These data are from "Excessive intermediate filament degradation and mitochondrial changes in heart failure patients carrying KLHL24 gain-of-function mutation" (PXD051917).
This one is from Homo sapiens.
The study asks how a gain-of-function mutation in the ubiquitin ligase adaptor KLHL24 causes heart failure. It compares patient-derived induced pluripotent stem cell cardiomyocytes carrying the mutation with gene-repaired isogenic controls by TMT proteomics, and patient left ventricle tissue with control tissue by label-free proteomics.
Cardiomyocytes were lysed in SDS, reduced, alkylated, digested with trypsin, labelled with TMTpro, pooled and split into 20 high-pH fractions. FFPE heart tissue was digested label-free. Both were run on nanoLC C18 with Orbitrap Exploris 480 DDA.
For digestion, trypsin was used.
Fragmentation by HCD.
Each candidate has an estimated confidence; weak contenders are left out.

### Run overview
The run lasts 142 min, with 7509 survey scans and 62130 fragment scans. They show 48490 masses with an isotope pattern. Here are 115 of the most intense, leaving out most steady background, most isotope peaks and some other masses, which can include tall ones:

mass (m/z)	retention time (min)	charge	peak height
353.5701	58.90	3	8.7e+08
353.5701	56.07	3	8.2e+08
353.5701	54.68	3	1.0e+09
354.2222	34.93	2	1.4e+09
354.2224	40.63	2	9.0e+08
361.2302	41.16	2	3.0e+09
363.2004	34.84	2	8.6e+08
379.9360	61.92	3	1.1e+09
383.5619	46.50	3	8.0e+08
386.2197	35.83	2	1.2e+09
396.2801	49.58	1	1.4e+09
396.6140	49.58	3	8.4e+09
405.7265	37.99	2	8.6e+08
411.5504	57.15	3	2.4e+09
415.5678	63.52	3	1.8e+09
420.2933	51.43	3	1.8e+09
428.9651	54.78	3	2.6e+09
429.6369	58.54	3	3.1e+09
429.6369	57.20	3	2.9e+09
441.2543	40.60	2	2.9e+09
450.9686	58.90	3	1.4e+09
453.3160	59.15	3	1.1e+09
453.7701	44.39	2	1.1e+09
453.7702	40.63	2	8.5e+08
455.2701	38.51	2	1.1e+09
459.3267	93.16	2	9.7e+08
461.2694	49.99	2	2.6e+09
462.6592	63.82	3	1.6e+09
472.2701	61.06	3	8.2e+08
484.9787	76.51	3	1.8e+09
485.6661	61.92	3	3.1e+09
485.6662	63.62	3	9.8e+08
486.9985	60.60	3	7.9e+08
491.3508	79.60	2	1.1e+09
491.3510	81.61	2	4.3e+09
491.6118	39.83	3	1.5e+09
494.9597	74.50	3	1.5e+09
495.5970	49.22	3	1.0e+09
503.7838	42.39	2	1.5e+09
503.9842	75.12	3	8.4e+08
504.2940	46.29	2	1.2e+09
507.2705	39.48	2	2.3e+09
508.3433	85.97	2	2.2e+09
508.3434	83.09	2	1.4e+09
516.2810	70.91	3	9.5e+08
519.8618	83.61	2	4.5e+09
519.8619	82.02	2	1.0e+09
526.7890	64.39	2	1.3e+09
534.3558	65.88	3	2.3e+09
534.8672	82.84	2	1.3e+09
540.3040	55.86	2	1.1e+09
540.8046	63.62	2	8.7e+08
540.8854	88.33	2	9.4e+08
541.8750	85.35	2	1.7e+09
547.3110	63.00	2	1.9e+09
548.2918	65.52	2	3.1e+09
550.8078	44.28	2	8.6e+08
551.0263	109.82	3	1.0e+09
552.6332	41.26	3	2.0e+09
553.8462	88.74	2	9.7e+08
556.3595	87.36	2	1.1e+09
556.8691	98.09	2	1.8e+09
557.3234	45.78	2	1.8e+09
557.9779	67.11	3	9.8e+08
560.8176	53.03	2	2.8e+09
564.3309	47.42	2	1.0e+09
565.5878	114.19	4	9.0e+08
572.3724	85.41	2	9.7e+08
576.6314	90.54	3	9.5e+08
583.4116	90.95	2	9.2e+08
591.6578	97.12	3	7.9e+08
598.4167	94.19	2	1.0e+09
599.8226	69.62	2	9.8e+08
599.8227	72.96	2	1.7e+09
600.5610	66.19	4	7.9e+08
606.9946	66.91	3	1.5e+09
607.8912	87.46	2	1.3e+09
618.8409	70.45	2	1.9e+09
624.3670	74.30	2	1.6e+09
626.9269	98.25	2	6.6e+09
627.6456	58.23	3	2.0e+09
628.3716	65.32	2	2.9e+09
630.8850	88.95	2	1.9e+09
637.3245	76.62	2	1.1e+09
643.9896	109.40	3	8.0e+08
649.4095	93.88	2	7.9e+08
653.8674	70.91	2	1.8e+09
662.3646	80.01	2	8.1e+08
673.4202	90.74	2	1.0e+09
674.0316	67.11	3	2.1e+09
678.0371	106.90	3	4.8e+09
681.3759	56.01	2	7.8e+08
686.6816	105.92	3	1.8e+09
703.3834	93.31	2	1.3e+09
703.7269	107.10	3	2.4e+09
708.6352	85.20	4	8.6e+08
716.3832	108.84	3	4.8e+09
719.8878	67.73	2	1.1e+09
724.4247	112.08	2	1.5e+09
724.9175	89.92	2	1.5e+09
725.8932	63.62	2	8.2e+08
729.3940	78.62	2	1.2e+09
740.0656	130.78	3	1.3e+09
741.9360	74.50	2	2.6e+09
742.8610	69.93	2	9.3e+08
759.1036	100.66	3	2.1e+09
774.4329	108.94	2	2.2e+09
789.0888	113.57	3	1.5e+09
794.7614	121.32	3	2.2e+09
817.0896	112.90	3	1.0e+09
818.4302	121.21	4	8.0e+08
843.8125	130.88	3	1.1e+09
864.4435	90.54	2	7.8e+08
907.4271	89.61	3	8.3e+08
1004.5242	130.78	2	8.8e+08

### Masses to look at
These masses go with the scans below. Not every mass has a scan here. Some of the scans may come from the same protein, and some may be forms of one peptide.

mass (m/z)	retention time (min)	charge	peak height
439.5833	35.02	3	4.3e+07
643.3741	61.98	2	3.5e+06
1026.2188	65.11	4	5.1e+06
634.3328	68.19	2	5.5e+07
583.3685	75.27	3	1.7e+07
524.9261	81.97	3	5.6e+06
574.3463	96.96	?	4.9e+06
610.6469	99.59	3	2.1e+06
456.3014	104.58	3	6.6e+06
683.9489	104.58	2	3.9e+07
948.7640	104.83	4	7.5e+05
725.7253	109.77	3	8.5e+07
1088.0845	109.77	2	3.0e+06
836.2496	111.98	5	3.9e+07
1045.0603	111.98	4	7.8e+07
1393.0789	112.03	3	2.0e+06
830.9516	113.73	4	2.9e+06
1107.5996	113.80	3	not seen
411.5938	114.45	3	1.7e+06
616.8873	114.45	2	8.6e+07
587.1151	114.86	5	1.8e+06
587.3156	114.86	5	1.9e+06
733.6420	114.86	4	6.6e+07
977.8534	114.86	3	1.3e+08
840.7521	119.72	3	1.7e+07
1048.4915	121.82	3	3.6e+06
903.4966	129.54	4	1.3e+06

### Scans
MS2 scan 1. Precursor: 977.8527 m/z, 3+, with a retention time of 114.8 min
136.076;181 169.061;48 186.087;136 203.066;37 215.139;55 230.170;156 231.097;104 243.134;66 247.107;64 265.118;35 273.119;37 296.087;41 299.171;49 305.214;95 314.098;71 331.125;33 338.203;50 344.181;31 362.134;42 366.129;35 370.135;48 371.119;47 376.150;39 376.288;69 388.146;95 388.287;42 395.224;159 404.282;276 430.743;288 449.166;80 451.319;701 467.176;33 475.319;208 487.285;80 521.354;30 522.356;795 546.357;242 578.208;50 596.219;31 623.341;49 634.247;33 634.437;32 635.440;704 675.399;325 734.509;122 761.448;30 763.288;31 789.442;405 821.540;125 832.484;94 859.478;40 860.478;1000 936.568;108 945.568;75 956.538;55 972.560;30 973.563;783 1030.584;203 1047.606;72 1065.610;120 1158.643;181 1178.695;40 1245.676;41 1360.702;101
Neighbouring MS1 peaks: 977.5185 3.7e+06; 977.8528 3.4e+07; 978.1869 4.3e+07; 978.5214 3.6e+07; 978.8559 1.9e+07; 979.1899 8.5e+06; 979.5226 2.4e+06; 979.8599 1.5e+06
Putative peptide: (tmtpro)-VAAENAIGQSDYTEIEDSVLAK(tmtpro) [99%]
Identified fragments: 136.076 immonium Y, 186.087 internal-NA, 203.066 internal-SD, 215.139 internal-EI-28, 231.097 internal-TE, 243.134 internal-EI, 247.107 internal-YT-18, 265.118 internal-YT, 273.119 internal-GQS, 299.171 internal-NAI, 305.214 tag ion, 331.125 internal-QSD, 344.181 internal-TEI, 366.129 internal-SDY, 376.288 a1, 388.146 internal-GQSD, 404.282 b1, 451.319 y1, 467.176 internal-SDYT, 475.319 b2, 522.356 y2, 546.357 b3, 635.440 y3, 675.399 b4, 734.509 y4, 761.448 a5, 789.442 b5, 821.540 y5, 832.484 a6, 860.478 b6, 936.568 y6, 945.568 a7, 956.538 b7-17, 973.563 b7, 1030.584 b8, 1047.606 y7-18, 1065.610 y7, 1158.643 b9, 1178.695 y8, 1245.676 b10, 1360.702 b11

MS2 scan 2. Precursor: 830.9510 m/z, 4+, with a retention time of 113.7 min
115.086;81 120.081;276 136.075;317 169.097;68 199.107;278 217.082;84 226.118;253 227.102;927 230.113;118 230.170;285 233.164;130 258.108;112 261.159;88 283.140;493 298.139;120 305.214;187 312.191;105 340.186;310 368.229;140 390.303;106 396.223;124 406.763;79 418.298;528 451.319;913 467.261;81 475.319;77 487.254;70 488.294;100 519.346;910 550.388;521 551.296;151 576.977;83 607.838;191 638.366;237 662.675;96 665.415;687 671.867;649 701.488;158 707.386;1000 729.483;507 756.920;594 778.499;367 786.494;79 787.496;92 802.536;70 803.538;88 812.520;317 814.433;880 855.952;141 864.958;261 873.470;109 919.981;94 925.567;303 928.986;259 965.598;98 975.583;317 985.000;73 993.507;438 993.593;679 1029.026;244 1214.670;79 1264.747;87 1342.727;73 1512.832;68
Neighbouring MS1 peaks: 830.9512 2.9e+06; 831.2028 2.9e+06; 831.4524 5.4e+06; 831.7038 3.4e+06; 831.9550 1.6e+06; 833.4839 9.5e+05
Putative peptide: (tmtpro)-PSRPTEEIQAVDTQEAPEIFLDVK(tmtpro) [99%]
Identified fragments: 120.081 immonium F, 169.097 internal-AP, 199.107 internal-PT, 217.082 internal-DT, 227.102 internal-PE, 230.113 internal-TQ, 233.164 internal-IF-28, 258.108 internal-QE, 261.159 internal-IF, 298.139 internal-EAP, 305.214 tag ion, 340.186 internal-PEI, 451.319 y1, 487.254 internal-PEIF, 550.388 y2, 551.296 b7^2+, 607.838 b8^2+, 665.415 y3, 671.867 b9^2+, 707.386 b10^2+, 756.920 b11^2+, 778.499 y4, 814.433 b12^2+, 855.952 b13-18^2+, 864.958 b13^2+, 919.981 b14-18^2+, 925.567 y5, 928.986 b14^2+, 985.000 b15-17^2+, 993.507 b15^2+, 1029.026 b16^2+, 1214.670 b8, 1264.747 y8, 1342.727 b9, 1512.832 b11

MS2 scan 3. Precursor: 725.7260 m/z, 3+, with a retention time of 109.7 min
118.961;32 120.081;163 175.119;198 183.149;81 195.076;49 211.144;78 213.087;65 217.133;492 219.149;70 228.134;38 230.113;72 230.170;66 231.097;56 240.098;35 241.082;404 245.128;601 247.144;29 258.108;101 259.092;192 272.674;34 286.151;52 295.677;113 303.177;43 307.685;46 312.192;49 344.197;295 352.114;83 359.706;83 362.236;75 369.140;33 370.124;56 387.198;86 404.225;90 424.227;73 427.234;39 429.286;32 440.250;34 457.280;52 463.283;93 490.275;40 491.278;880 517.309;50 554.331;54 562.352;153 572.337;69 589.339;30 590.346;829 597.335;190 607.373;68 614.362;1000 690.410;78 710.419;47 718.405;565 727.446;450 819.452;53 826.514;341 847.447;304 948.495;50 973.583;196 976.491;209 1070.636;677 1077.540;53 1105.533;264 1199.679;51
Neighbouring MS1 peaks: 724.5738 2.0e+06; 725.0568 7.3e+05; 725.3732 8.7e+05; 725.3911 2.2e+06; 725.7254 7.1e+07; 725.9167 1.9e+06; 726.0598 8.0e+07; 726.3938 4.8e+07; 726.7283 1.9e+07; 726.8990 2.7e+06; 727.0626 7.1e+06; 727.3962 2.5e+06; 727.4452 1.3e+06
Putative peptide: (tmtpro)-GEVQEEEPFVLPLTQR [99%]
Identified fragments: 120.081 immonium F, 175.119 y1, 183.149 internal-LP-28, 211.144 internal-LP, 217.133 internal-PF-28, 219.149 internal-FV-28, 228.134 internal-VQ, 230.113 internal-TQ, 231.097 internal-EE-28, 240.098 internal-QE-18, 241.082 internal-EE-18, 245.128 internal-PF, 247.144 internal-FV, 258.108 internal-QE, 259.092 internal-EE, 286.151 y2-17, 303.177 y2, 307.685 y5^2+, 312.192 internal-PLT, 344.197 internal-PFV, 362.236 b1, 387.198 y3-17, 404.225 y3, 440.250 internal-PLTQ, 457.280 internal-PFVL, 463.283 a2, 491.278 b2, 517.309 y4, 554.331 internal-PFVLP, 562.352 a3, 572.337 b3-18, 590.346 b3, 597.335 y5-17, 614.362 y5, 690.410 a4, 710.419 y6-17, 718.405 b4, 727.446 y6, 819.452 a5, 826.514 y7, 847.447 b5, 948.495 a6, 973.583 y8, 976.491 b6, 1070.636 y9, 1077.540 a7, 1105.533 b7, 1199.679 y10

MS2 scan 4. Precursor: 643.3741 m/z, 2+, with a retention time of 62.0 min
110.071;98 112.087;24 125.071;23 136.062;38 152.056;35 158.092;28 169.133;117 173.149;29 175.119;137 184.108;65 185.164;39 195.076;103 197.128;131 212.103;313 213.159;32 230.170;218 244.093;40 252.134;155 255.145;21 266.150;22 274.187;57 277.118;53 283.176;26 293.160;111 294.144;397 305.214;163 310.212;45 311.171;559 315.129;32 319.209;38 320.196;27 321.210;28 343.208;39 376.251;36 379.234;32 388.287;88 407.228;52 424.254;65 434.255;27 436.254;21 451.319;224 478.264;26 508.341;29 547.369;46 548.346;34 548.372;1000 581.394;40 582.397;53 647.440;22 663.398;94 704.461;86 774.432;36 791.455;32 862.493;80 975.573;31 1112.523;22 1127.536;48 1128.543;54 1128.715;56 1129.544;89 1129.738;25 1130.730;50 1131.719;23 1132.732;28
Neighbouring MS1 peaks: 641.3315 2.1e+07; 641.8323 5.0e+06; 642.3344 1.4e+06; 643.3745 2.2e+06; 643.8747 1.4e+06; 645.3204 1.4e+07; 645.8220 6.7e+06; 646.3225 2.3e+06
Putative peptide: NPVIAQDPK(tmtpro) [99%]
Identified fragments: 169.133 internal-PV-28, 184.108 a2, 185.164 internal-VI-28, 195.076 b2-17, 197.128 internal-PV, 212.103 b2, 213.159 internal-VI, 244.093 internal-QD, 283.176 a3, 293.160 b3-18, 294.144 b3-17, 305.214 tag ion, 310.212 internal-PVI, 311.171 b3, 315.129 internal-AQD, 407.228 b4-17, 424.254 b4, 451.319 y1, 478.264 b5-17, 548.372 y2, 663.398 y3, 774.432 y4-17, 791.455 y4, 862.493 y5, 975.573 y6

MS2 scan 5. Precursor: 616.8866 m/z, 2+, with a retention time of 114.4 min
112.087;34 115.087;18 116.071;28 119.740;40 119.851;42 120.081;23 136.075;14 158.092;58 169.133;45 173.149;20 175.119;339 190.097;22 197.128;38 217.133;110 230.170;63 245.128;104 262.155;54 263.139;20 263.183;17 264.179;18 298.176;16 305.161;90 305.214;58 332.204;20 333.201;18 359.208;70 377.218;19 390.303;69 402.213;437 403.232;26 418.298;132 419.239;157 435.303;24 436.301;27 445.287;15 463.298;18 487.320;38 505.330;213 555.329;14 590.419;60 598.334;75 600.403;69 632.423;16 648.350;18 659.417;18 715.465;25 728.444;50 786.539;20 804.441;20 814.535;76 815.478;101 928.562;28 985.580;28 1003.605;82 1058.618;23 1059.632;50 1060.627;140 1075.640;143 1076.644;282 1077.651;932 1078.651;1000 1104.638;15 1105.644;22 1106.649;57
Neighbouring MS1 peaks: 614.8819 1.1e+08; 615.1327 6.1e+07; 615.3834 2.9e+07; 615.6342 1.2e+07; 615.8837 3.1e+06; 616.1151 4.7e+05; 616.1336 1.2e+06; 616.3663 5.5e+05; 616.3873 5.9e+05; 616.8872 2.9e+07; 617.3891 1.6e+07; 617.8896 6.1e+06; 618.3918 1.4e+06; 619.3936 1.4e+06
Putative peptide: (tmtpro)-LSIPVPFR [99%]
Identified fragments: 112.087 immonium R-17, 120.081 immonium F, 158.092 y1-17, 175.119 y1, 298.176 internal-SIP, 305.161 y2-17, 305.214 tag ion, 390.303 a1, 402.213 y3-17, 418.298 b1, 419.239 y3, 487.320 b2-18, 505.330 b2, 590.419 a3, 598.334 y5-17, 600.403 b3-18, 715.465 b4, 728.444 y6, 786.539 a5, 814.535 b5, 815.478 y7

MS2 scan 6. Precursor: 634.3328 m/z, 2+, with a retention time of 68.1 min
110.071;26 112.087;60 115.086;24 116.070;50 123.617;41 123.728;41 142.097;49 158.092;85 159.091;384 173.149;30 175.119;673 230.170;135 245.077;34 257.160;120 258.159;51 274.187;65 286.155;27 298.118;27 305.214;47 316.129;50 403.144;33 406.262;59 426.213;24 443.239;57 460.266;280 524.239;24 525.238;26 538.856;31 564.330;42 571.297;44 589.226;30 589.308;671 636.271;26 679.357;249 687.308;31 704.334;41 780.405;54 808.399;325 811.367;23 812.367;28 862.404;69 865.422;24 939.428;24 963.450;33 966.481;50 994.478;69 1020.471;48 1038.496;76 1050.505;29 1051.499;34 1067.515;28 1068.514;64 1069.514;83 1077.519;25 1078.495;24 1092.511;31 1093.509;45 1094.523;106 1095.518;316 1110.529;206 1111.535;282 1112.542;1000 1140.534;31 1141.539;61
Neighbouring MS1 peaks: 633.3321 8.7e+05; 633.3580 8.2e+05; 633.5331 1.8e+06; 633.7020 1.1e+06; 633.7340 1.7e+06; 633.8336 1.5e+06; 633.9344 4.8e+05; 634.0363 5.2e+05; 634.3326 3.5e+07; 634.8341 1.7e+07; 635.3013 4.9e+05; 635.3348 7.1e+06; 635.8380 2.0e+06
Putative peptide: (tmtpro)-TGTDEWVR [99%]
Identified fragments: 112.087 immonium R-17, 158.092 y1-17, 159.091 immonium W, 175.119 y1, 245.077 internal-DE, 257.160 y2-17, 274.187 y2, 286.155 y4-18^2+, 298.118 internal-EW-18, 305.214 tag ion, 316.129 internal-EW, 403.144 internal-GTDE, 406.262 b1, 443.239 y3-17, 460.266 y3, 564.330 b3, 571.297 y4-18, 589.308 y4, 679.357 b4, 687.308 y5-17, 704.334 y5, 780.405 a5, 808.399 b5, 862.404 y7, 966.481 a6, 994.478 b6

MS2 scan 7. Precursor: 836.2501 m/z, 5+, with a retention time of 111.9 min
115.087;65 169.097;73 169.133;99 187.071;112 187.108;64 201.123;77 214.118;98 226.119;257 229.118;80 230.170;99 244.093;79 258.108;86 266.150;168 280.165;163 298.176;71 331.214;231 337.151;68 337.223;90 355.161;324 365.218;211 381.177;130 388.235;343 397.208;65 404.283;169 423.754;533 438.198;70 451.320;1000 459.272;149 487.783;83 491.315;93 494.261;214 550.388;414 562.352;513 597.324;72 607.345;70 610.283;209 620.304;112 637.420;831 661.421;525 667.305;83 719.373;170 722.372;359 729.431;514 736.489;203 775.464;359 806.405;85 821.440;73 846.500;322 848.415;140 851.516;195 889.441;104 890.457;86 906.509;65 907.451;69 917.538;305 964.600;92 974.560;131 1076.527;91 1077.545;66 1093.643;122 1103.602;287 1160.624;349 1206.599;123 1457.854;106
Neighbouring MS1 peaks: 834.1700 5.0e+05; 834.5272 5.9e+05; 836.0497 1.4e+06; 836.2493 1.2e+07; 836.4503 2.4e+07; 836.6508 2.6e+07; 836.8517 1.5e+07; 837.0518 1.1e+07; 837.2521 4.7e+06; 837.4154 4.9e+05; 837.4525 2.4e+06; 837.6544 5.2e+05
Putative peptide: (tmtpro)-VSAVNAAGEGPPGETQPVTVAEPQEPPAVELDVSVK(tmtpro) [99%]
Identified fragments: 169.097 internal-PA, 187.071 internal-GE, 187.108 internal-VS, 201.123 internal-VT, 214.118 internal-VN, 226.119 internal-QP, 229.118 internal-VE, 244.093 internal-GEG, 258.108 internal-QE, 266.150 internal-PPA, 280.165 internal-PVT-18, 298.176 internal-PVT, 337.151 internal-EPQ-18, 355.161 internal-EPQ, 365.218 internal-PPAV, 381.177 internal-EGPP, 397.208 internal-VAEP, 404.283 b1, 451.320 y1, 491.315 b2, 494.261 internal-PPAVE, 550.388 y2, 562.352 b3, 597.324 internal-PVTVAE, 607.345 internal-PPAVEL, 610.283 internal-PPGETQ, 620.304 internal-PQEPPA, 637.420 y3, 661.421 b4, 729.431 y11^2+, 736.489 y4, 775.464 b5, 846.500 b6, 851.516 y5, 906.509 y14^2+, 917.538 b7, 964.600 y6, 974.560 b8, 1093.643 y7, 1103.602 b9, 1160.624 b10, 1457.854 y11

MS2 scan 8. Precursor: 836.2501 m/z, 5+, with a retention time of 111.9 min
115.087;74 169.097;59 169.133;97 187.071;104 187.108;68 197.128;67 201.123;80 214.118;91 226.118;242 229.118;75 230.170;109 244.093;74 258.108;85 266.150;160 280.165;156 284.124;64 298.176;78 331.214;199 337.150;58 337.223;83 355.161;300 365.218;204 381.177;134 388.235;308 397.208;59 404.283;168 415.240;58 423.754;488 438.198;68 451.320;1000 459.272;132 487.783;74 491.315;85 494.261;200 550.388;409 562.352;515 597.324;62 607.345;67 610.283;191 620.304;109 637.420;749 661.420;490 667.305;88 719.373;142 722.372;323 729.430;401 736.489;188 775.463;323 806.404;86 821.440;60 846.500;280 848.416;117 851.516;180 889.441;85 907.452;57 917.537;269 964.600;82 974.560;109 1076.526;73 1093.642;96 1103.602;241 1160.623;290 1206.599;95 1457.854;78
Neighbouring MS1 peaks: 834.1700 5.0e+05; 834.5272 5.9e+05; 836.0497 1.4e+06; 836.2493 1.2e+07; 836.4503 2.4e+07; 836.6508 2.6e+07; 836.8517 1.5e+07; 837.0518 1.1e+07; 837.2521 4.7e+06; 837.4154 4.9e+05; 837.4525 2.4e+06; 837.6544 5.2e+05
The same precursor as scan 7 and at about the same time. Shared peaks include that scan's y2, y3, y4, y5, y6, y7, y11 and y11^2+.
Putative peptide: (tmtpro)-VSAVNAAGEGPPGETQPVTVAEPQEPPAVELDVSVK(tmtpro) [99%]
Identified fragments: 169.097 internal-PA, 169.133 internal-PV-28, 187.071 internal-GE, 187.108 internal-VS, 197.128 internal-PV, 201.123 internal-VT, 214.118 internal-VN, 226.118 internal-QP, 229.118 internal-VE, 244.093 internal-GEG, 258.108 internal-QE, 266.150 internal-PPA, 280.165 internal-PVT-18, 284.124 internal-EGP, 298.176 internal-PVT, 337.150 internal-EPQ-18, 355.161 internal-EPQ, 365.218 internal-PPAV, 381.177 internal-EGPP, 397.208 internal-VAEP, 404.283 b1, 451.320 y1, 491.315 b2, 494.261 internal-PPAVE, 550.388 y2, 562.352 b3, 597.324 internal-PVTVAE, 607.345 internal-PPAVEL, 610.283 internal-PPGETQ, 620.304 internal-PQEPPA, 637.420 y3, 661.420 b4, 729.430 y11^2+, 736.489 y4, 775.463 b5, 846.500 b6, 851.516 y5, 917.537 b7, 964.600 y6, 974.560 b8, 1093.642 y7, 1103.602 b9, 1160.623 b10, 1457.854 y11

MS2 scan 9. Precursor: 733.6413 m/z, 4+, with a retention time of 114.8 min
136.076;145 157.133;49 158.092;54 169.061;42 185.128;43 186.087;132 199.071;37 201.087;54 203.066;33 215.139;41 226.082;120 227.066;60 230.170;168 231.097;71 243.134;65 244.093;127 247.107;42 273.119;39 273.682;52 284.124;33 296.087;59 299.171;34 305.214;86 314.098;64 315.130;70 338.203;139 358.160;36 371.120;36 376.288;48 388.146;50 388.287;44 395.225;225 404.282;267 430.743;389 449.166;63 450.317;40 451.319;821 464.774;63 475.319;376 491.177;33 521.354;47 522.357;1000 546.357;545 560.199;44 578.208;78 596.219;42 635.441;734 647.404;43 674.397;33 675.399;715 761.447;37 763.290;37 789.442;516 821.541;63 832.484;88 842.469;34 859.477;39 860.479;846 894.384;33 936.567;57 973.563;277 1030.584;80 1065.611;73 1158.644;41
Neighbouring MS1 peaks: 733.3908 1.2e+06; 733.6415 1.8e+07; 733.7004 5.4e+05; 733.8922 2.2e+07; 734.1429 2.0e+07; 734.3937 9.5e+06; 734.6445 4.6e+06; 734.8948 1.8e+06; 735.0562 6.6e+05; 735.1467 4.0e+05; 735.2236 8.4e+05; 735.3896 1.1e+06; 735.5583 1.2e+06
Same neutral mass as scan 1, at another charge and at about the same time. Recurring here: that scan's b8, b9, y1, y2, y3, y5, y6 and y7.
Putative peptide: (tmtpro)-VAAENAIGQSDYTEIEDSVLAK(tmtpro) [99%]
Identified fragments: 136.076 immonium Y, 157.133 internal-AI-28, 158.092 internal-NA-28, 185.128 internal-AI, 186.087 internal-NA, 201.087 internal-AE, 203.066 internal-SD, 215.139 internal-EI-28, 226.082 internal-EN-18, 231.097 internal-TE, 243.134 internal-EI, 244.093 internal-EN, 273.119 internal-GQS, 299.171 internal-NAI, 305.214 tag ion, 315.130 internal-AEN, 358.160 internal-IED, 376.288 a1, 388.146 internal-GQSD, 404.282 b1, 451.319 y1, 475.319 b2, 522.357 y2, 546.357 b3, 635.441 y3, 647.404 a4, 675.399 b4, 761.447 a5, 789.442 b5, 821.541 y5, 832.484 a6, 842.469 b6-18, 860.479 b6, 936.567 y6, 973.563 b7, 1030.584 b8, 1065.611 y7, 1158.644 b9

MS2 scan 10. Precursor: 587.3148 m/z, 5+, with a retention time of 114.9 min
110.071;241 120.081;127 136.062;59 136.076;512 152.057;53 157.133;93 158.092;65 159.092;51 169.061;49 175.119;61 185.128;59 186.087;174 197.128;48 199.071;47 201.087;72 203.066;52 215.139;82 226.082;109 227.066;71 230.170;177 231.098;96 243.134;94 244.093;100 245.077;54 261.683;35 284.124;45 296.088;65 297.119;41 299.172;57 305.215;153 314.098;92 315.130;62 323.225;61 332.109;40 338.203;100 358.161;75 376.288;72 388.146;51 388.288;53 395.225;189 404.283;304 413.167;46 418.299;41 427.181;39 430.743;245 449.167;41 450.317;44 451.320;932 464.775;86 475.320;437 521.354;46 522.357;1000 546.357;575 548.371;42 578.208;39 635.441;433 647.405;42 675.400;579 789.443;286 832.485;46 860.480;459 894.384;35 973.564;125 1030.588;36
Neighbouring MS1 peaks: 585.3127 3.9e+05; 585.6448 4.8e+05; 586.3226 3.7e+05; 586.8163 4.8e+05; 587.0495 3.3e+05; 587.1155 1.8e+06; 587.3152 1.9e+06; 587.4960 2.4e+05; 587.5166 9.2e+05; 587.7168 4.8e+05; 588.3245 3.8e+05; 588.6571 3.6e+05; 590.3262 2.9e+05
Putative peptide: (tmtpro)-VAAENAIGQSDYTEIEDSVLAK(tmtpro) picked at isotope +1 [99%]
Identified fragments: 136.076 immonium Y, 157.133 internal-AI-28, 158.092 internal-NA-28, 185.128 internal-AI, 186.087 internal-NA, 201.087 internal-AE, 203.066 internal-SD, 215.139 internal-EI-28, 226.082 internal-EN-18, 227.066 internal-ED-18, 231.098 internal-TE, 243.134 internal-EI, 244.093 internal-EN, 245.077 internal-ED, 261.683 y2^2+, 297.119 internal-AEN-18, 299.172 internal-NAI, 305.215 tag ion, 314.098 internal-EDS-18, 315.130 internal-AEN, 332.109 internal-EDS, 358.161 internal-IED, 376.288 a1, 388.146 internal-GQSD, 404.283 b1, 451.320 y1, 475.320 b2, 522.357 y2, 546.357 b3, 635.441 y3, 647.405 a4, 675.400 b4, 789.443 b5, 832.485 a6, 860.480 b6, 973.564 b7, 1030.588 b8

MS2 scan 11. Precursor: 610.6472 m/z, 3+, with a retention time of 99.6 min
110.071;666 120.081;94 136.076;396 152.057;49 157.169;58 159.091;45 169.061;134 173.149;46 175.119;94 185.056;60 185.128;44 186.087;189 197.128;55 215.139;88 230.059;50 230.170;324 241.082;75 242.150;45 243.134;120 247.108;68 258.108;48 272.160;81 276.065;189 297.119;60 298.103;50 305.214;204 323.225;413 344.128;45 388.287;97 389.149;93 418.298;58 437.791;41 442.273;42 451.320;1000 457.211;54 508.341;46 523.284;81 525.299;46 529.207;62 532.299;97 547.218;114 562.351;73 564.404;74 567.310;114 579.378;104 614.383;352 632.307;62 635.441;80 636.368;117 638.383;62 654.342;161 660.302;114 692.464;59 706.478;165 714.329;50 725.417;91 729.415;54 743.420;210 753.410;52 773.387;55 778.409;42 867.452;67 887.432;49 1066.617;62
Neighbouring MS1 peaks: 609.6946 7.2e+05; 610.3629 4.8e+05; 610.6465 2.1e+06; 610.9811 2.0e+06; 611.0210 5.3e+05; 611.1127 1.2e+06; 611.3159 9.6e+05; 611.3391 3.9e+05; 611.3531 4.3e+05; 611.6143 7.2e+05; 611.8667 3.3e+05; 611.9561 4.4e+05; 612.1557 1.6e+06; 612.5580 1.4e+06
Putative peptide: C(cam)DITGLLEGQEYK(tmtpro) [99%]
Identified fragments: 136.076 immonium Y, 272.160 internal-ITG, 276.065 b2, 305.214 tag ion, 389.149 b3, 451.320 y1, 529.207 b5-18, 547.218 b5, 614.383 y2, 632.307 a6, 660.302 b6, 725.417 y3-18, 743.420 y3, 773.387 b7

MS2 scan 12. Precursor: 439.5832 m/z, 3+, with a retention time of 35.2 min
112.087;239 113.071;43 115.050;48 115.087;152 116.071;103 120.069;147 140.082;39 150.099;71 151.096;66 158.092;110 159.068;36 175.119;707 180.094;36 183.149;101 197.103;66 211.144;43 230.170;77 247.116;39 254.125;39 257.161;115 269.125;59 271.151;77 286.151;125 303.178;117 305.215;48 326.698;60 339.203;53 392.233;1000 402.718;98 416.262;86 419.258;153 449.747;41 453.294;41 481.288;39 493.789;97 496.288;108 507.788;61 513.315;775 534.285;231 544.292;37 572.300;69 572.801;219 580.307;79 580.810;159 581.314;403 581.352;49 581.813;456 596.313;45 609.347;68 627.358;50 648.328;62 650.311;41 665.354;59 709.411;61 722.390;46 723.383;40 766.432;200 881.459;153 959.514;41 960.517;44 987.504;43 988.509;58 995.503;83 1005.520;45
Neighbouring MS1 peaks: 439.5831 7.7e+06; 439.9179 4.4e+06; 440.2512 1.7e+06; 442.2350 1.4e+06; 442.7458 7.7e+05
Putative peptide: (tmtpro)-NDGGRPIQR [99%]
Identified fragments: 112.087 immonium R-17, 115.050 internal-GG, 158.092 y1-17, 175.119 y1, 183.149 internal-PI-28, 211.144 internal-PI, 257.161 y4^2+, 271.151 internal-GGR, 286.151 y2-17, 303.178 y2, 305.215 tag ion, 326.698 y5-17^2+, 339.203 internal-PIQ, 392.233 y7^2+, 402.718 b5^2+, 416.262 y3, 419.258 b1, 449.747 y8^2+, 496.288 y4-17, 507.788 b7^2+, 513.315 y4, 534.285 b2, 648.328 b4, 709.411 y6-17, 766.432 y7-17, 881.459 y8-17

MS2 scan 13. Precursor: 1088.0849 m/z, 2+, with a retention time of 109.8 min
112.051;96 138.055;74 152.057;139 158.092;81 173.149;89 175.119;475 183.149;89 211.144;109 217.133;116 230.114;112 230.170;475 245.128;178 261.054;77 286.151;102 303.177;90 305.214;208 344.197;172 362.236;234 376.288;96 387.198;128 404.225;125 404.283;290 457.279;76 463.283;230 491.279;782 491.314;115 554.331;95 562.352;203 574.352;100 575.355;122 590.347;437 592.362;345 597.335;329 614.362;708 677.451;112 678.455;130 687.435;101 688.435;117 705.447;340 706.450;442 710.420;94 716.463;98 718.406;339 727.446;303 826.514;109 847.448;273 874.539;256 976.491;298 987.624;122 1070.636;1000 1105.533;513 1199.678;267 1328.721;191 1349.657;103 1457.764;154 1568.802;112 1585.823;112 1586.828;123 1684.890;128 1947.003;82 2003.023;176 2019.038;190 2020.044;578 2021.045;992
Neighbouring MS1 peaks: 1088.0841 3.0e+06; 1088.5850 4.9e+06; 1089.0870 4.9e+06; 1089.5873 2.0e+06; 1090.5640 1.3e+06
Same neutral mass as scan 3, at another charge and at about the same time. Shared peaks include that scan's y1, y2, y3, y5, y6, y7, y9 and y10.
Putative peptide: (tmtpro)-GEVQEEEPFVLPLTQR [99%]
Identified fragments: 158.092 y1-17, 175.119 y1, 183.149 internal-LP-28, 211.144 internal-LP, 217.133 internal-PF-28, 230.114 internal-TQ, 245.128 internal-PF, 286.151 y2-17, 303.177 y2, 305.214 tag ion, 344.197 internal-PFV, 362.236 b1, 387.198 y3-17, 404.225 y3, 457.279 internal-PFVL, 463.283 a2, 491.279 b2, 554.331 internal-PFVLP, 562.352 a3, 590.347 b3, 597.335 y5-17, 614.362 y5, 710.420 y6-17, 718.406 b4, 727.446 y6, 826.514 y7, 847.448 b5, 976.491 b6, 1070.636 y9, 1105.533 b7, 1199.678 y10, 1328.721 y11, 1349.657 b9, 1457.764 y12, 1568.802 y13-17, 1585.823 y13, 1586.828 y13 13C, 1684.890 y14

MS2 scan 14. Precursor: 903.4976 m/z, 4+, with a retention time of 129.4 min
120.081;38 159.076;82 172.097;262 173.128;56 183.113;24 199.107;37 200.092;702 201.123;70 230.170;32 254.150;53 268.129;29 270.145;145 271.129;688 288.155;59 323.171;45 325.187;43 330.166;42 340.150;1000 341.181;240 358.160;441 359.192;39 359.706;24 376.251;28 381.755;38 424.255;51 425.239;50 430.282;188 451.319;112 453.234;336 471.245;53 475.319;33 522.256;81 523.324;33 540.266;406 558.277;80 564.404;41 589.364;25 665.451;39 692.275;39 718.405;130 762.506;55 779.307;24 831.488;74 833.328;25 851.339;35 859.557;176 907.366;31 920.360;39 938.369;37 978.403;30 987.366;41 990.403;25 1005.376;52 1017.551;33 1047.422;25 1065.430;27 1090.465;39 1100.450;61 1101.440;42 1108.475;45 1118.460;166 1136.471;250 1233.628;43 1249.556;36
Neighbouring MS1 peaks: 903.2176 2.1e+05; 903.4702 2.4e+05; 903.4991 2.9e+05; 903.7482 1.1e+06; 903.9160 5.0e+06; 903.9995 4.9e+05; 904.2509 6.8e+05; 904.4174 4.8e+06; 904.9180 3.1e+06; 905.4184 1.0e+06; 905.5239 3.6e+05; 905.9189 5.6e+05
Putative peptide: (tmtpro)-AVNEIGESEPSLPLNVVIQDDEVPPTIK(tmtpro) [90%]
Identified fragments: 376.251 b1, 381.755 y4^2+, 430.282 y5^2+, 451.319 y1, 475.319 b2, 564.404 y2, 589.364 b3, 665.451 y3, 718.405 b4, 762.506 y4, 831.488 b5, 859.557 y5, 1017.551 b7, 1233.628 b9

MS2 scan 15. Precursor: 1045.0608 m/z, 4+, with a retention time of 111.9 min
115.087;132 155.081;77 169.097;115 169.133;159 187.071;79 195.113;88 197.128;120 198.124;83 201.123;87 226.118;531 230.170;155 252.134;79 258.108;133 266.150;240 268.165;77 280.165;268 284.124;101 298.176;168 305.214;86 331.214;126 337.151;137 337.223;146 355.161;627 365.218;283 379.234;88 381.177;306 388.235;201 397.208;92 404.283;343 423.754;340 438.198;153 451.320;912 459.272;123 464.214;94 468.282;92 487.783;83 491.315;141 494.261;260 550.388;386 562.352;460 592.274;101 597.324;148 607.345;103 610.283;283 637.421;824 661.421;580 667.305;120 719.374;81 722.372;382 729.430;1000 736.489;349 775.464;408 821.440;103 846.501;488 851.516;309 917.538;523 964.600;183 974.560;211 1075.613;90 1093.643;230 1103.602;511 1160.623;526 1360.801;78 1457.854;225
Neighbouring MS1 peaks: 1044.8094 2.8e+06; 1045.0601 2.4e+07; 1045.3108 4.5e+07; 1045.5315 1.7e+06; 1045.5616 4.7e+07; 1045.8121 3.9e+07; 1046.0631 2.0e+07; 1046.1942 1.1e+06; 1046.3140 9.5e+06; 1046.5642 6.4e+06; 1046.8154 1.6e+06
Same neutral mass as scan 7, in a different charge state and at about the same time. The peaks in common include that scan's y2, y3, y4, y5, y6, y7, y11 and y11^2+.
Putative peptide: (tmtpro)-VSAVNAAGEGPPGETQPVTVAEPQEPPAVELDVSVK(tmtpro) [99%]
Identified fragments: 155.081 internal-GP, 169.097 internal-PA, 169.133 internal-PV-28, 187.071 internal-GE, 195.113 internal-PP, 197.128 internal-PV, 198.124 internal-QP-28, 201.123 internal-VT, 226.118 internal-QP, 252.134 internal-GPP, 258.108 internal-QE, 266.150 internal-PPA, 268.165 internal-PAV, 280.165 internal-PVT-18, 284.124 internal-EGP, 298.176 internal-PVT, 305.214 tag ion, 337.151 internal-EPQ-18, 355.161 internal-EPQ, 365.218 internal-PPAV, 381.177 internal-EGPP, 397.208 internal-VAEP, 404.283 b1, 451.320 y1, 468.282 internal-PVTVA, 491.315 b2, 494.261 internal-PPAVE, 550.388 y2, 562.352 b3, 597.324 internal-PVTVAE, 607.345 internal-PPAVEL, 610.283 internal-PPGETQ, 637.421 y3, 661.421 b4, 729.430 y11^2+, 736.489 y4, 775.464 b5, 846.501 b6, 851.516 y5, 917.538 b7, 964.600 y6, 974.560 b8, 1075.613 a9, 1093.643 y7, 1103.602 b9, 1160.623 b10, 1360.801 y10, 1457.854 y11

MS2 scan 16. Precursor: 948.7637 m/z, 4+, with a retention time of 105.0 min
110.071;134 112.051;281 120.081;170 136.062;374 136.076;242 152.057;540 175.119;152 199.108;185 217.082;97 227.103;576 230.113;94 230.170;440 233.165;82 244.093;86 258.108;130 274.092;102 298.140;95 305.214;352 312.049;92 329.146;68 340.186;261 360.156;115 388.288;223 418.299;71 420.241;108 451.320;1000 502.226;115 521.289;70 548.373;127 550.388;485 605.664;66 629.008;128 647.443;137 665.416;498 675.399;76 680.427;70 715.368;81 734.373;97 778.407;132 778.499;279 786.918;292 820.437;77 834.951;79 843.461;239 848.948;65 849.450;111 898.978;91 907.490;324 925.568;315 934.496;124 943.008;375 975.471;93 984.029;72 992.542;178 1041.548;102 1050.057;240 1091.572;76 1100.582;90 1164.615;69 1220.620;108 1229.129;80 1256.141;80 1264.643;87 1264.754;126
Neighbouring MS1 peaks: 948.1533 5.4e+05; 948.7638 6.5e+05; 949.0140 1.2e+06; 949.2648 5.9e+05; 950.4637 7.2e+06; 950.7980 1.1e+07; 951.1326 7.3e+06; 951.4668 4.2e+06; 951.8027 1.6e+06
Against scan 2, the neutral mass is about 471.25 Da heavier. Recurring here: scan 2's y1, y2, y3, y4, y5 and y8. Shifted by that mass, divided by the ion's charge: that scan's b7^2+ to 786.918 (b12^2+ here), b8^2+ to 843.461 (b13^2+ here), b9^2+ to 907.490 (b14^2+ here), b10^2+ to 943.008 (b15^2+ here), b11^2+ to 992.542 (b16^2+ here).
Putative peptide: QGASK(tmtpro)PSRPTEEIQAVDTQEAPEIFLDVK(tmtpro) [99%]
Identified fragments: 120.081 immonium F, 199.108 internal-PT, 217.082 internal-DT, 227.103 internal-PE, 230.113 internal-TQ, 258.108 internal-QE, 298.140 internal-EAP, 305.214 tag ion, 329.146 internal-QEA, 340.186 internal-PEI, 451.320 y1, 550.388 y2, 629.008 b15^3+, 665.416 y3, 715.368 internal-PEIFLD, 778.407 b12-17^2+, 778.499 y4, 786.918 b12^2+, 834.951 b13-17^2+, 843.461 b13^2+, 898.978 b14-17^2+, 907.490 b14^2+, 925.568 y5, 934.496 b15-17^2+, 943.008 b15^2+, 984.029 b16-17^2+, 992.542 b16^2+, 1041.548 b17-17^2+, 1050.057 b17^2+, 1091.572 b18-18^2+, 1100.582 b18^2+, 1164.615 b19^2+, 1220.620 b20-17^2+, 1229.129 b20^2+, 1256.141 b21-17^2+, 1264.643 b21^2+, 1264.754 y8

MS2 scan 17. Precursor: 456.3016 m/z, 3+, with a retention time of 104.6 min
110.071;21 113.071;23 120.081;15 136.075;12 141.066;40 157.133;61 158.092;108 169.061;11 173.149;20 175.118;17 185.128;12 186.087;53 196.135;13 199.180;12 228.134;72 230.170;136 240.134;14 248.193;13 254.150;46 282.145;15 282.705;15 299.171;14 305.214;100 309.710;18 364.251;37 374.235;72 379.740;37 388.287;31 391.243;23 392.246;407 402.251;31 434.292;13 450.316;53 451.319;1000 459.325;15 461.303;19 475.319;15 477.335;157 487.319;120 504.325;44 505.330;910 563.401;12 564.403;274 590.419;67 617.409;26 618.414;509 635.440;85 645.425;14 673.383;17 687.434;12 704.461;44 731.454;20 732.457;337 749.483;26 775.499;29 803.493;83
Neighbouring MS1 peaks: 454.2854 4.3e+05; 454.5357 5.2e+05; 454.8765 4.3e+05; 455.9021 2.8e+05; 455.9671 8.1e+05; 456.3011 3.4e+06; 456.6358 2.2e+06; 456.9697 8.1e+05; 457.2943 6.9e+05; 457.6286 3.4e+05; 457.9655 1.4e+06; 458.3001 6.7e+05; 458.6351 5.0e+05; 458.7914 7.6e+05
Putative peptide: (tmtpro)-SLLNALK(tmtpro) [90%]; or (tmtpro)-SIINALK(tmtpro) [10%]
I/L variants: identical fragment masses.
Identified fragments under the best match: 157.133 internal-AL-28, 158.092 internal-NA-28, 185.128 internal-AL, 186.087 internal-NA, 228.134 internal-LN, 282.705 y2^2+, 299.171 internal-LNA, 305.214 tag ion, 309.710 y3-17^2+, 364.251 a1, 392.246 b1, 434.292 y1-17, 451.319 y1, 477.335 a2, 487.319 b2-18, 505.330 b2, 564.403 y2, 590.419 a3, 618.414 b3, 635.440 y3, 704.461 a4, 732.457 b4, 749.483 y4, 775.499 a5, 803.493 b5

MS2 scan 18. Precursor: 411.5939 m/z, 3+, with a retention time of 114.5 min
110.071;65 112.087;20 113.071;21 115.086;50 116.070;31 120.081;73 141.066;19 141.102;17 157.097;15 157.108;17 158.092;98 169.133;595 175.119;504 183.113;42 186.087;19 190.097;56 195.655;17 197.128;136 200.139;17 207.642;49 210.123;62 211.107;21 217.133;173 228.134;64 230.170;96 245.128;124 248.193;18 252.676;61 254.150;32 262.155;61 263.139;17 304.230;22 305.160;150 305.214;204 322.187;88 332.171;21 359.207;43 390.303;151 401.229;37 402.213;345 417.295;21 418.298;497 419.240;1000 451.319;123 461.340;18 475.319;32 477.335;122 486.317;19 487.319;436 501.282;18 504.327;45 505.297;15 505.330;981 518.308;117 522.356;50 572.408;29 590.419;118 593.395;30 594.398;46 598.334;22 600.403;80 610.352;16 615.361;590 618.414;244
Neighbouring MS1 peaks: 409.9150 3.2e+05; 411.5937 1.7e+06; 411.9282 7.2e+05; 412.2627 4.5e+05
Same neutral mass as scan 5, at another charge and at about the same time. The peaks in common include scan 5's b1, b2, y1 and y3.
Putative peptide: (tmtpro)-LSIPVPFR [99%]
Identified fragments: 112.087 immonium R-17, 120.081 immonium F, 157.108 y1-18, 158.092 y1-17, 169.133 internal-PV-28, 175.119 y1, 197.128 internal-PV, 210.123 y3^2+, 217.133 internal-PF-28, 245.128 internal-PF, 305.160 y2-17, 305.214 tag ion, 322.187 y2, 390.303 a1, 401.229 y3-18, 402.213 y3-17, 418.298 b1, 419.240 y3, 477.335 a2, 487.319 b2-18, 501.282 y4-17, 505.330 b2, 518.308 y4, 590.419 a3, 598.334 y5-17, 600.403 b3-18, 615.361 y5, 618.414 b3

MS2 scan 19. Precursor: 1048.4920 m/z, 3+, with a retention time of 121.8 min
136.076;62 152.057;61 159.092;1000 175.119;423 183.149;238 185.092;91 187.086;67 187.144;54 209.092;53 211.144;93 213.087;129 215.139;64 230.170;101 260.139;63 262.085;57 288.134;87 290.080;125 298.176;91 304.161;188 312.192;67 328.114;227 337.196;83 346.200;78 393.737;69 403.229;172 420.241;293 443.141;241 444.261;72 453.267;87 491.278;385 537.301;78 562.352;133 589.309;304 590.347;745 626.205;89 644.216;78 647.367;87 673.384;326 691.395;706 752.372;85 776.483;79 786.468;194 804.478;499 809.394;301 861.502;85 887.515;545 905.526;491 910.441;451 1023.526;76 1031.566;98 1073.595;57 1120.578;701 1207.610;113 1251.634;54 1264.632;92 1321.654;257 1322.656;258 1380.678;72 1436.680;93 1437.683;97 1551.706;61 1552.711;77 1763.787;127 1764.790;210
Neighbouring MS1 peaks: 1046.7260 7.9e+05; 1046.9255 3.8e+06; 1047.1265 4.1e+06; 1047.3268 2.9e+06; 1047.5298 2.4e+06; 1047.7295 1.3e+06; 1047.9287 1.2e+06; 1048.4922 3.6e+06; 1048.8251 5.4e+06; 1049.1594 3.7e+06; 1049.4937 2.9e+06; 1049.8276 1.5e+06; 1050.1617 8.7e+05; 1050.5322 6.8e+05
Putative peptide: (tmtpro)-DAVTLTWC(cam)EPDDDGGSPITGYWVER [99%]
Identified fragments: 136.076 immonium Y, 159.092 immonium W, 175.119 y1, 183.149 internal-PI-28, 185.092 internal-SP, 187.144 internal-TL-28, 211.144 internal-PI, 213.087 internal-PD, 215.139 internal-TL, 260.139 internal-TW-28, 262.085 internal-C(cam)E-28, 288.134 internal-TW, 290.080 internal-C(cam)E, 298.176 internal-SPI, 304.161 y2, 312.192 internal-PIT, 328.114 internal-PDD, 403.229 y3, 420.241 b1, 443.141 internal-PDDD, 491.278 b2, 562.352 a3, 589.309 y4, 590.347 b3, 673.384 b4-18, 691.395 b4, 752.372 y5, 776.483 a5, 786.468 b5-18, 804.478 b5, 809.394 y6, 887.515 b6-18, 905.526 b6, 910.441 y7, 1023.526 y8, 1073.595 b7-18, 1120.578 y9, 1207.610 y10, 1251.634 b8, 1264.632 y11, 1321.654 y12, 1322.656 y12 13C, 1380.678 b9, 1436.680 y13, 1437.683 y13 13C, 1551.706 y14, 1552.711 y14 13C, 1763.787 y16, 1764.790 y16 13C

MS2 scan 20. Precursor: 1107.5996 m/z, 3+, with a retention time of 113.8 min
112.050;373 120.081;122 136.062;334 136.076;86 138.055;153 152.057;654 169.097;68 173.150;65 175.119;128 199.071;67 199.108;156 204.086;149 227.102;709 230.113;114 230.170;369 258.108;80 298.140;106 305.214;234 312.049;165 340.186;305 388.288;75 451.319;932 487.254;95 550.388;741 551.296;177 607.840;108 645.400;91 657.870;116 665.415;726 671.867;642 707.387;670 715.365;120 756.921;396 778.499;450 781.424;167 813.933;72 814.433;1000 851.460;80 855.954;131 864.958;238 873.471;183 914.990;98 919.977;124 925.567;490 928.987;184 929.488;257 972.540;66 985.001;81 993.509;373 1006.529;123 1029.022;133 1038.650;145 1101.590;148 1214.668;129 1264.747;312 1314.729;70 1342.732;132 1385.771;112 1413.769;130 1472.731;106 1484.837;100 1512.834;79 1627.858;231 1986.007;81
Same neutral mass as scan 2, in a different charge state and at about the same time. Shared peaks include that scan's b15^2+, b16^2+, y1, y2, y3, y4, y5 and y8.
Putative peptide: (tmtpro)-PSRPTEEIQAVDTQEAPEIFLDVK(tmtpro) [99%]
Identified fragments: 120.081 immonium F, 169.097 internal-AP, 199.108 internal-PT, 227.102 internal-PE, 230.113 internal-TQ, 258.108 internal-QE, 298.140 internal-EAP, 305.214 tag ion, 340.186 internal-PEI, 451.319 y1, 487.254 internal-PEIF, 550.388 y2, 551.296 b7^2+, 607.840 b8^2+, 645.400 b3, 665.415 y3, 671.867 b9^2+, 707.387 b10^2+, 715.365 internal-PEIFLD, 756.921 b11^2+, 778.499 y4, 814.433 b12^2+, 855.954 b13-18^2+, 864.958 b13^2+, 919.977 b14-18^2+, 925.567 y5, 928.987 b14^2+, 929.488 b14^2+ 13C, 972.540 b6, 985.001 b15-17^2+, 993.509 b15^2+, 1029.022 b16^2+, 1038.650 y6, 1101.590 b7, 1214.668 b8, 1264.747 y8, 1314.729 a9, 1342.732 b9, 1385.771 a10, 1413.769 b10, 1484.837 a11, 1512.834 b11, 1627.858 b12, 1986.007 b15

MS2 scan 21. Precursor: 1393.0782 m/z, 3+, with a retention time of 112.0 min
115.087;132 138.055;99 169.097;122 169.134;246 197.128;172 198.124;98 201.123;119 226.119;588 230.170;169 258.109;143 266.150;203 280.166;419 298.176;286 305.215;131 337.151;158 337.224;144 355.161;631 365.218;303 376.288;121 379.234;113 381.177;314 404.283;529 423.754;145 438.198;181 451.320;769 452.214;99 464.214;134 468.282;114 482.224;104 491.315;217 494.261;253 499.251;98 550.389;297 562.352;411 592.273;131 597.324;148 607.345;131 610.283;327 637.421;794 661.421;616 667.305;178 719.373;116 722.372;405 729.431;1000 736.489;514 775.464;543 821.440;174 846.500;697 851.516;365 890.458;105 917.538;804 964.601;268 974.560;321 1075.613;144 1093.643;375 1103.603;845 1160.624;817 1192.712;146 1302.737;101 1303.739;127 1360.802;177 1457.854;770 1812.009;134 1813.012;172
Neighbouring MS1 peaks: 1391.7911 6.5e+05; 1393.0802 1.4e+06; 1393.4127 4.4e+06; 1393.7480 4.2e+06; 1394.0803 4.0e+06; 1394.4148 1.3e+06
Same neutral mass as scan 15, in a different charge state and at about the same time. Shared peaks include that scan's y3, y4, y5, y6, y7, y10, y11 and y11^2+.
Putative peptide: (tmtpro)-VSAVNAAGEGPPGETQPVTVAEPQEPPAVELDVSVK(tmtpro) [99%]
Identified fragments: 169.097 internal-PA, 169.134 internal-PV-28, 197.128 internal-PV, 198.124 internal-QP-28, 201.123 internal-VT, 226.119 internal-QP, 258.109 internal-QE, 266.150 internal-PPA, 280.166 internal-PVT-18, 298.176 internal-PVT, 305.215 tag ion, 337.151 internal-EPQ-18, 355.161 internal-EPQ, 365.218 internal-PPAV, 376.288 a1, 381.177 internal-EGPP, 404.283 b1, 451.320 y1, 452.214 internal-PQEP, 468.282 internal-PVTVA, 482.224 internal-PPGET, 491.315 b2, 494.261 internal-PPAVE, 550.389 y2, 562.352 b3, 597.324 internal-PVTVAE, 607.345 internal-PPAVEL, 610.283 internal-PPGETQ, 637.421 y3, 661.421 b4, 729.431 y11^2+, 736.489 y4, 775.464 b5, 846.500 b6, 851.516 y5, 917.538 b7, 964.601 y6, 974.560 b8, 1075.613 a9, 1093.643 y7, 1103.603 b9, 1160.624 b10, 1192.712 y8, 1360.802 y10, 1457.854 y11, 1812.009 y14, 1813.012 y14 13C

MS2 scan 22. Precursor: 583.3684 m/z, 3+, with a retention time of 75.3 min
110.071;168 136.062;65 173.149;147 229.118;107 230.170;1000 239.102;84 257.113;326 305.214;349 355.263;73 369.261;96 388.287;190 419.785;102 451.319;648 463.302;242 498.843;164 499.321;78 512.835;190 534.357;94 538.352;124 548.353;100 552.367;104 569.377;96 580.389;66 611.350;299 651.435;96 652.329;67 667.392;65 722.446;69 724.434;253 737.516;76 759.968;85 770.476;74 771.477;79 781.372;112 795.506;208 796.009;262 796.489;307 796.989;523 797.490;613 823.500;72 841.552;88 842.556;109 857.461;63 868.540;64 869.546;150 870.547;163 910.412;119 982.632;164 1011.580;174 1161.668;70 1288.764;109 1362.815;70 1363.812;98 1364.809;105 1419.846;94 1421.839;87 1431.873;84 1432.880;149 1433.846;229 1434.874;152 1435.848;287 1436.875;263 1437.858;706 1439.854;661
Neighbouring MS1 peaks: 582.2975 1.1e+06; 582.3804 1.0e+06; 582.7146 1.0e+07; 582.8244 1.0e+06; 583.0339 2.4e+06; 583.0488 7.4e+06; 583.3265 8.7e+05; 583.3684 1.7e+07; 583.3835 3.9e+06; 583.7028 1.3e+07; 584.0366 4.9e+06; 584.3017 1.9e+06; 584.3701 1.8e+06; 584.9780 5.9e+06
Putative peptide: (tmtpro)-K(tmtpro)TSVLC(cam)K(tmtpro) [99%]
Identified fragments: 305.214 tag ion, 369.261 b1^2+, 419.785 b2^2+, 451.319 y1, 463.302 b3^2+, 512.835 b4^2+, 569.377 b5^2+, 611.350 y2, 724.434 y3, 737.516 b1, 823.500 y4, 1011.580 y6

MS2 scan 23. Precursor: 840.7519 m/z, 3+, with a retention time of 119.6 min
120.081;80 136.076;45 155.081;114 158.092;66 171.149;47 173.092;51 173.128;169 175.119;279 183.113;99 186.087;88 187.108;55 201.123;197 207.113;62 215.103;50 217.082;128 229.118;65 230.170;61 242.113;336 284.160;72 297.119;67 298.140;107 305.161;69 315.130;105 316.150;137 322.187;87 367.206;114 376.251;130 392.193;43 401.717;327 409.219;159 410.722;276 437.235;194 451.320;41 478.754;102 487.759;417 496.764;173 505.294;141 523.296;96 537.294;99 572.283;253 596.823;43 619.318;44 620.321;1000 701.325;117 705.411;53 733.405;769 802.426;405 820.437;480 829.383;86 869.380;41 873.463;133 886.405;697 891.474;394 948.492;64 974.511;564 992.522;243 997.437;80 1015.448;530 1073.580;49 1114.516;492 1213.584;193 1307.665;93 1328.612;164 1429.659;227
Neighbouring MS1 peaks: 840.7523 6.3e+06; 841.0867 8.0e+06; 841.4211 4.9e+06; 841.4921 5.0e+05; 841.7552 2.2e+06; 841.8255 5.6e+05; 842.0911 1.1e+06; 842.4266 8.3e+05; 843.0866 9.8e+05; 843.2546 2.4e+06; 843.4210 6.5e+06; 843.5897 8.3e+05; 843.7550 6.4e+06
Putative peptide: (tmtpro)-AEDLSATVTDVVEGQEYSFR [99%]
Identified fragments: 120.081 immonium F, 136.076 immonium Y, 155.081 internal-AT-18, 158.092 y1-17, 173.092 internal-AT, 173.128 internal-LS-28, 175.119 y1, 183.113 internal-LS-18, 186.087 internal-GQ, 187.108 internal-DV-28, 201.123 internal-LS, 215.103 internal-DV, 217.082 internal-TD, 229.118 internal-DL, 297.119 internal-EGQ-18, 298.140 internal-DLS-18, 305.161 y2-17, 315.130 internal-EGQ, 316.150 internal-DLS, 322.187 y2, 376.251 b1, 392.193 y3-17, 409.219 y3, 505.294 b2, 572.283 y4, 620.321 b3, 701.325 y5, 705.411 a4, 733.405 b4, 802.426 b5-18, 820.437 b5, 829.383 y6, 869.380 y7-17, 873.463 b6-18, 886.405 y7, 891.474 b6, 974.511 b7-18, 992.522 b7, 997.437 y8-18, 1015.448 y8, 1073.580 b8-18, 1114.516 y9, 1213.584 y10, 1307.665 b10, 1328.612 y11, 1429.659 y12

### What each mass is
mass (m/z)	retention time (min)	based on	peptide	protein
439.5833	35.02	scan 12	(tmtpro)-NDGGRPIQR	TTN
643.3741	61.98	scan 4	NPVIAQDPK(tmtpro)	TTN
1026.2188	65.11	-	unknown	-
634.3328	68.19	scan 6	(tmtpro)-TGTDEWVR	TTN
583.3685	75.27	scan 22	(tmtpro)-K(tmtpro)TSVLC(cam)K(tmtpro)	TTN
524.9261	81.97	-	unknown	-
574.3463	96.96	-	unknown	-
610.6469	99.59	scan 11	C(cam)DITGLLEGQEYK(tmtpro)	TTN
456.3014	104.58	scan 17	(tmtpro)-SLLNALK(tmtpro)	TTN (or a close relative)
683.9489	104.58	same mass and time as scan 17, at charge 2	(tmtpro)-SLLNALK(tmtpro)	TTN (or a close relative)
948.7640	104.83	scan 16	QGASK(tmtpro)PSRPTEEIQAVDTQEAPEIFLDVK(tmtpro)	TTN
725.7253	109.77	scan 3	(tmtpro)-GEVQEEEPFVLPLTQR	TTN
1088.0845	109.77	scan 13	(tmtpro)-GEVQEEEPFVLPLTQR	TTN
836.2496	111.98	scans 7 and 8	(tmtpro)-VSAVNAAGEGPPGETQPVTVAEPQEPPAVELDVSVK(tmtpro)	TTN
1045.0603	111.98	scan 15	(tmtpro)-VSAVNAAGEGPPGETQPVTVAEPQEPPAVELDVSVK(tmtpro)	TTN
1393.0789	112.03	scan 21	(tmtpro)-VSAVNAAGEGPPGETQPVTVAEPQEPPAVELDVSVK(tmtpro)	TTN
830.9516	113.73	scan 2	(tmtpro)-PSRPTEEIQAVDTQEAPEIFLDVK(tmtpro)	TTN
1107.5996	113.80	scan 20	(tmtpro)-PSRPTEEIQAVDTQEAPEIFLDVK(tmtpro)	TTN
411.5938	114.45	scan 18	(tmtpro)-LSIPVPFR	TTN
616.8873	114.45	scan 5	(tmtpro)-LSIPVPFR	TTN
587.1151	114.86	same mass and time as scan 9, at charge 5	(tmtpro)-VAAENAIGQSDYTEIEDSVLAK(tmtpro)	TTN
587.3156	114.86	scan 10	(tmtpro)-VAAENAIGQSDYTEIEDSVLAK(tmtpro) picked at isotope +1	TTN
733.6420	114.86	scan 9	(tmtpro)-VAAENAIGQSDYTEIEDSVLAK(tmtpro)	TTN
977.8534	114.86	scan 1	(tmtpro)-VAAENAIGQSDYTEIEDSVLAK(tmtpro)	TTN
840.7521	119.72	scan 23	(tmtpro)-AEDLSATVTDVVEGQEYSFR	TTN
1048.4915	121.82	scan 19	(tmtpro)-DAVTLTWC(cam)EPDDDGGSPITGYWVER	TTN
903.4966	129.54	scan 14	(tmtpro)-AVNEIGESEPSLPLNVVIQDDEVPPTIK(tmtpro)	TTN

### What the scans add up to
- Scans 1, 2, 3, 4, 5, 6, 7, 8, 9, 10, 11, 12, 13, 14, 15, 16, 17, 18, 19, 20, 21, 22 and 23: 15 peptides of Titin (TTN, Q8WZ42). These scans cover residues 14172-14191, 14594-14622, 14824-14848, 14952-14959, 15084-15105, 15136-15144, 15331-15338, 15496-15504, 15665-15680, 15742-15748, 15881-15887, 16003-16038, 16181-16193 and 16298-16325 of its 34350 residues. 1 of the peptides could also come from a close relative.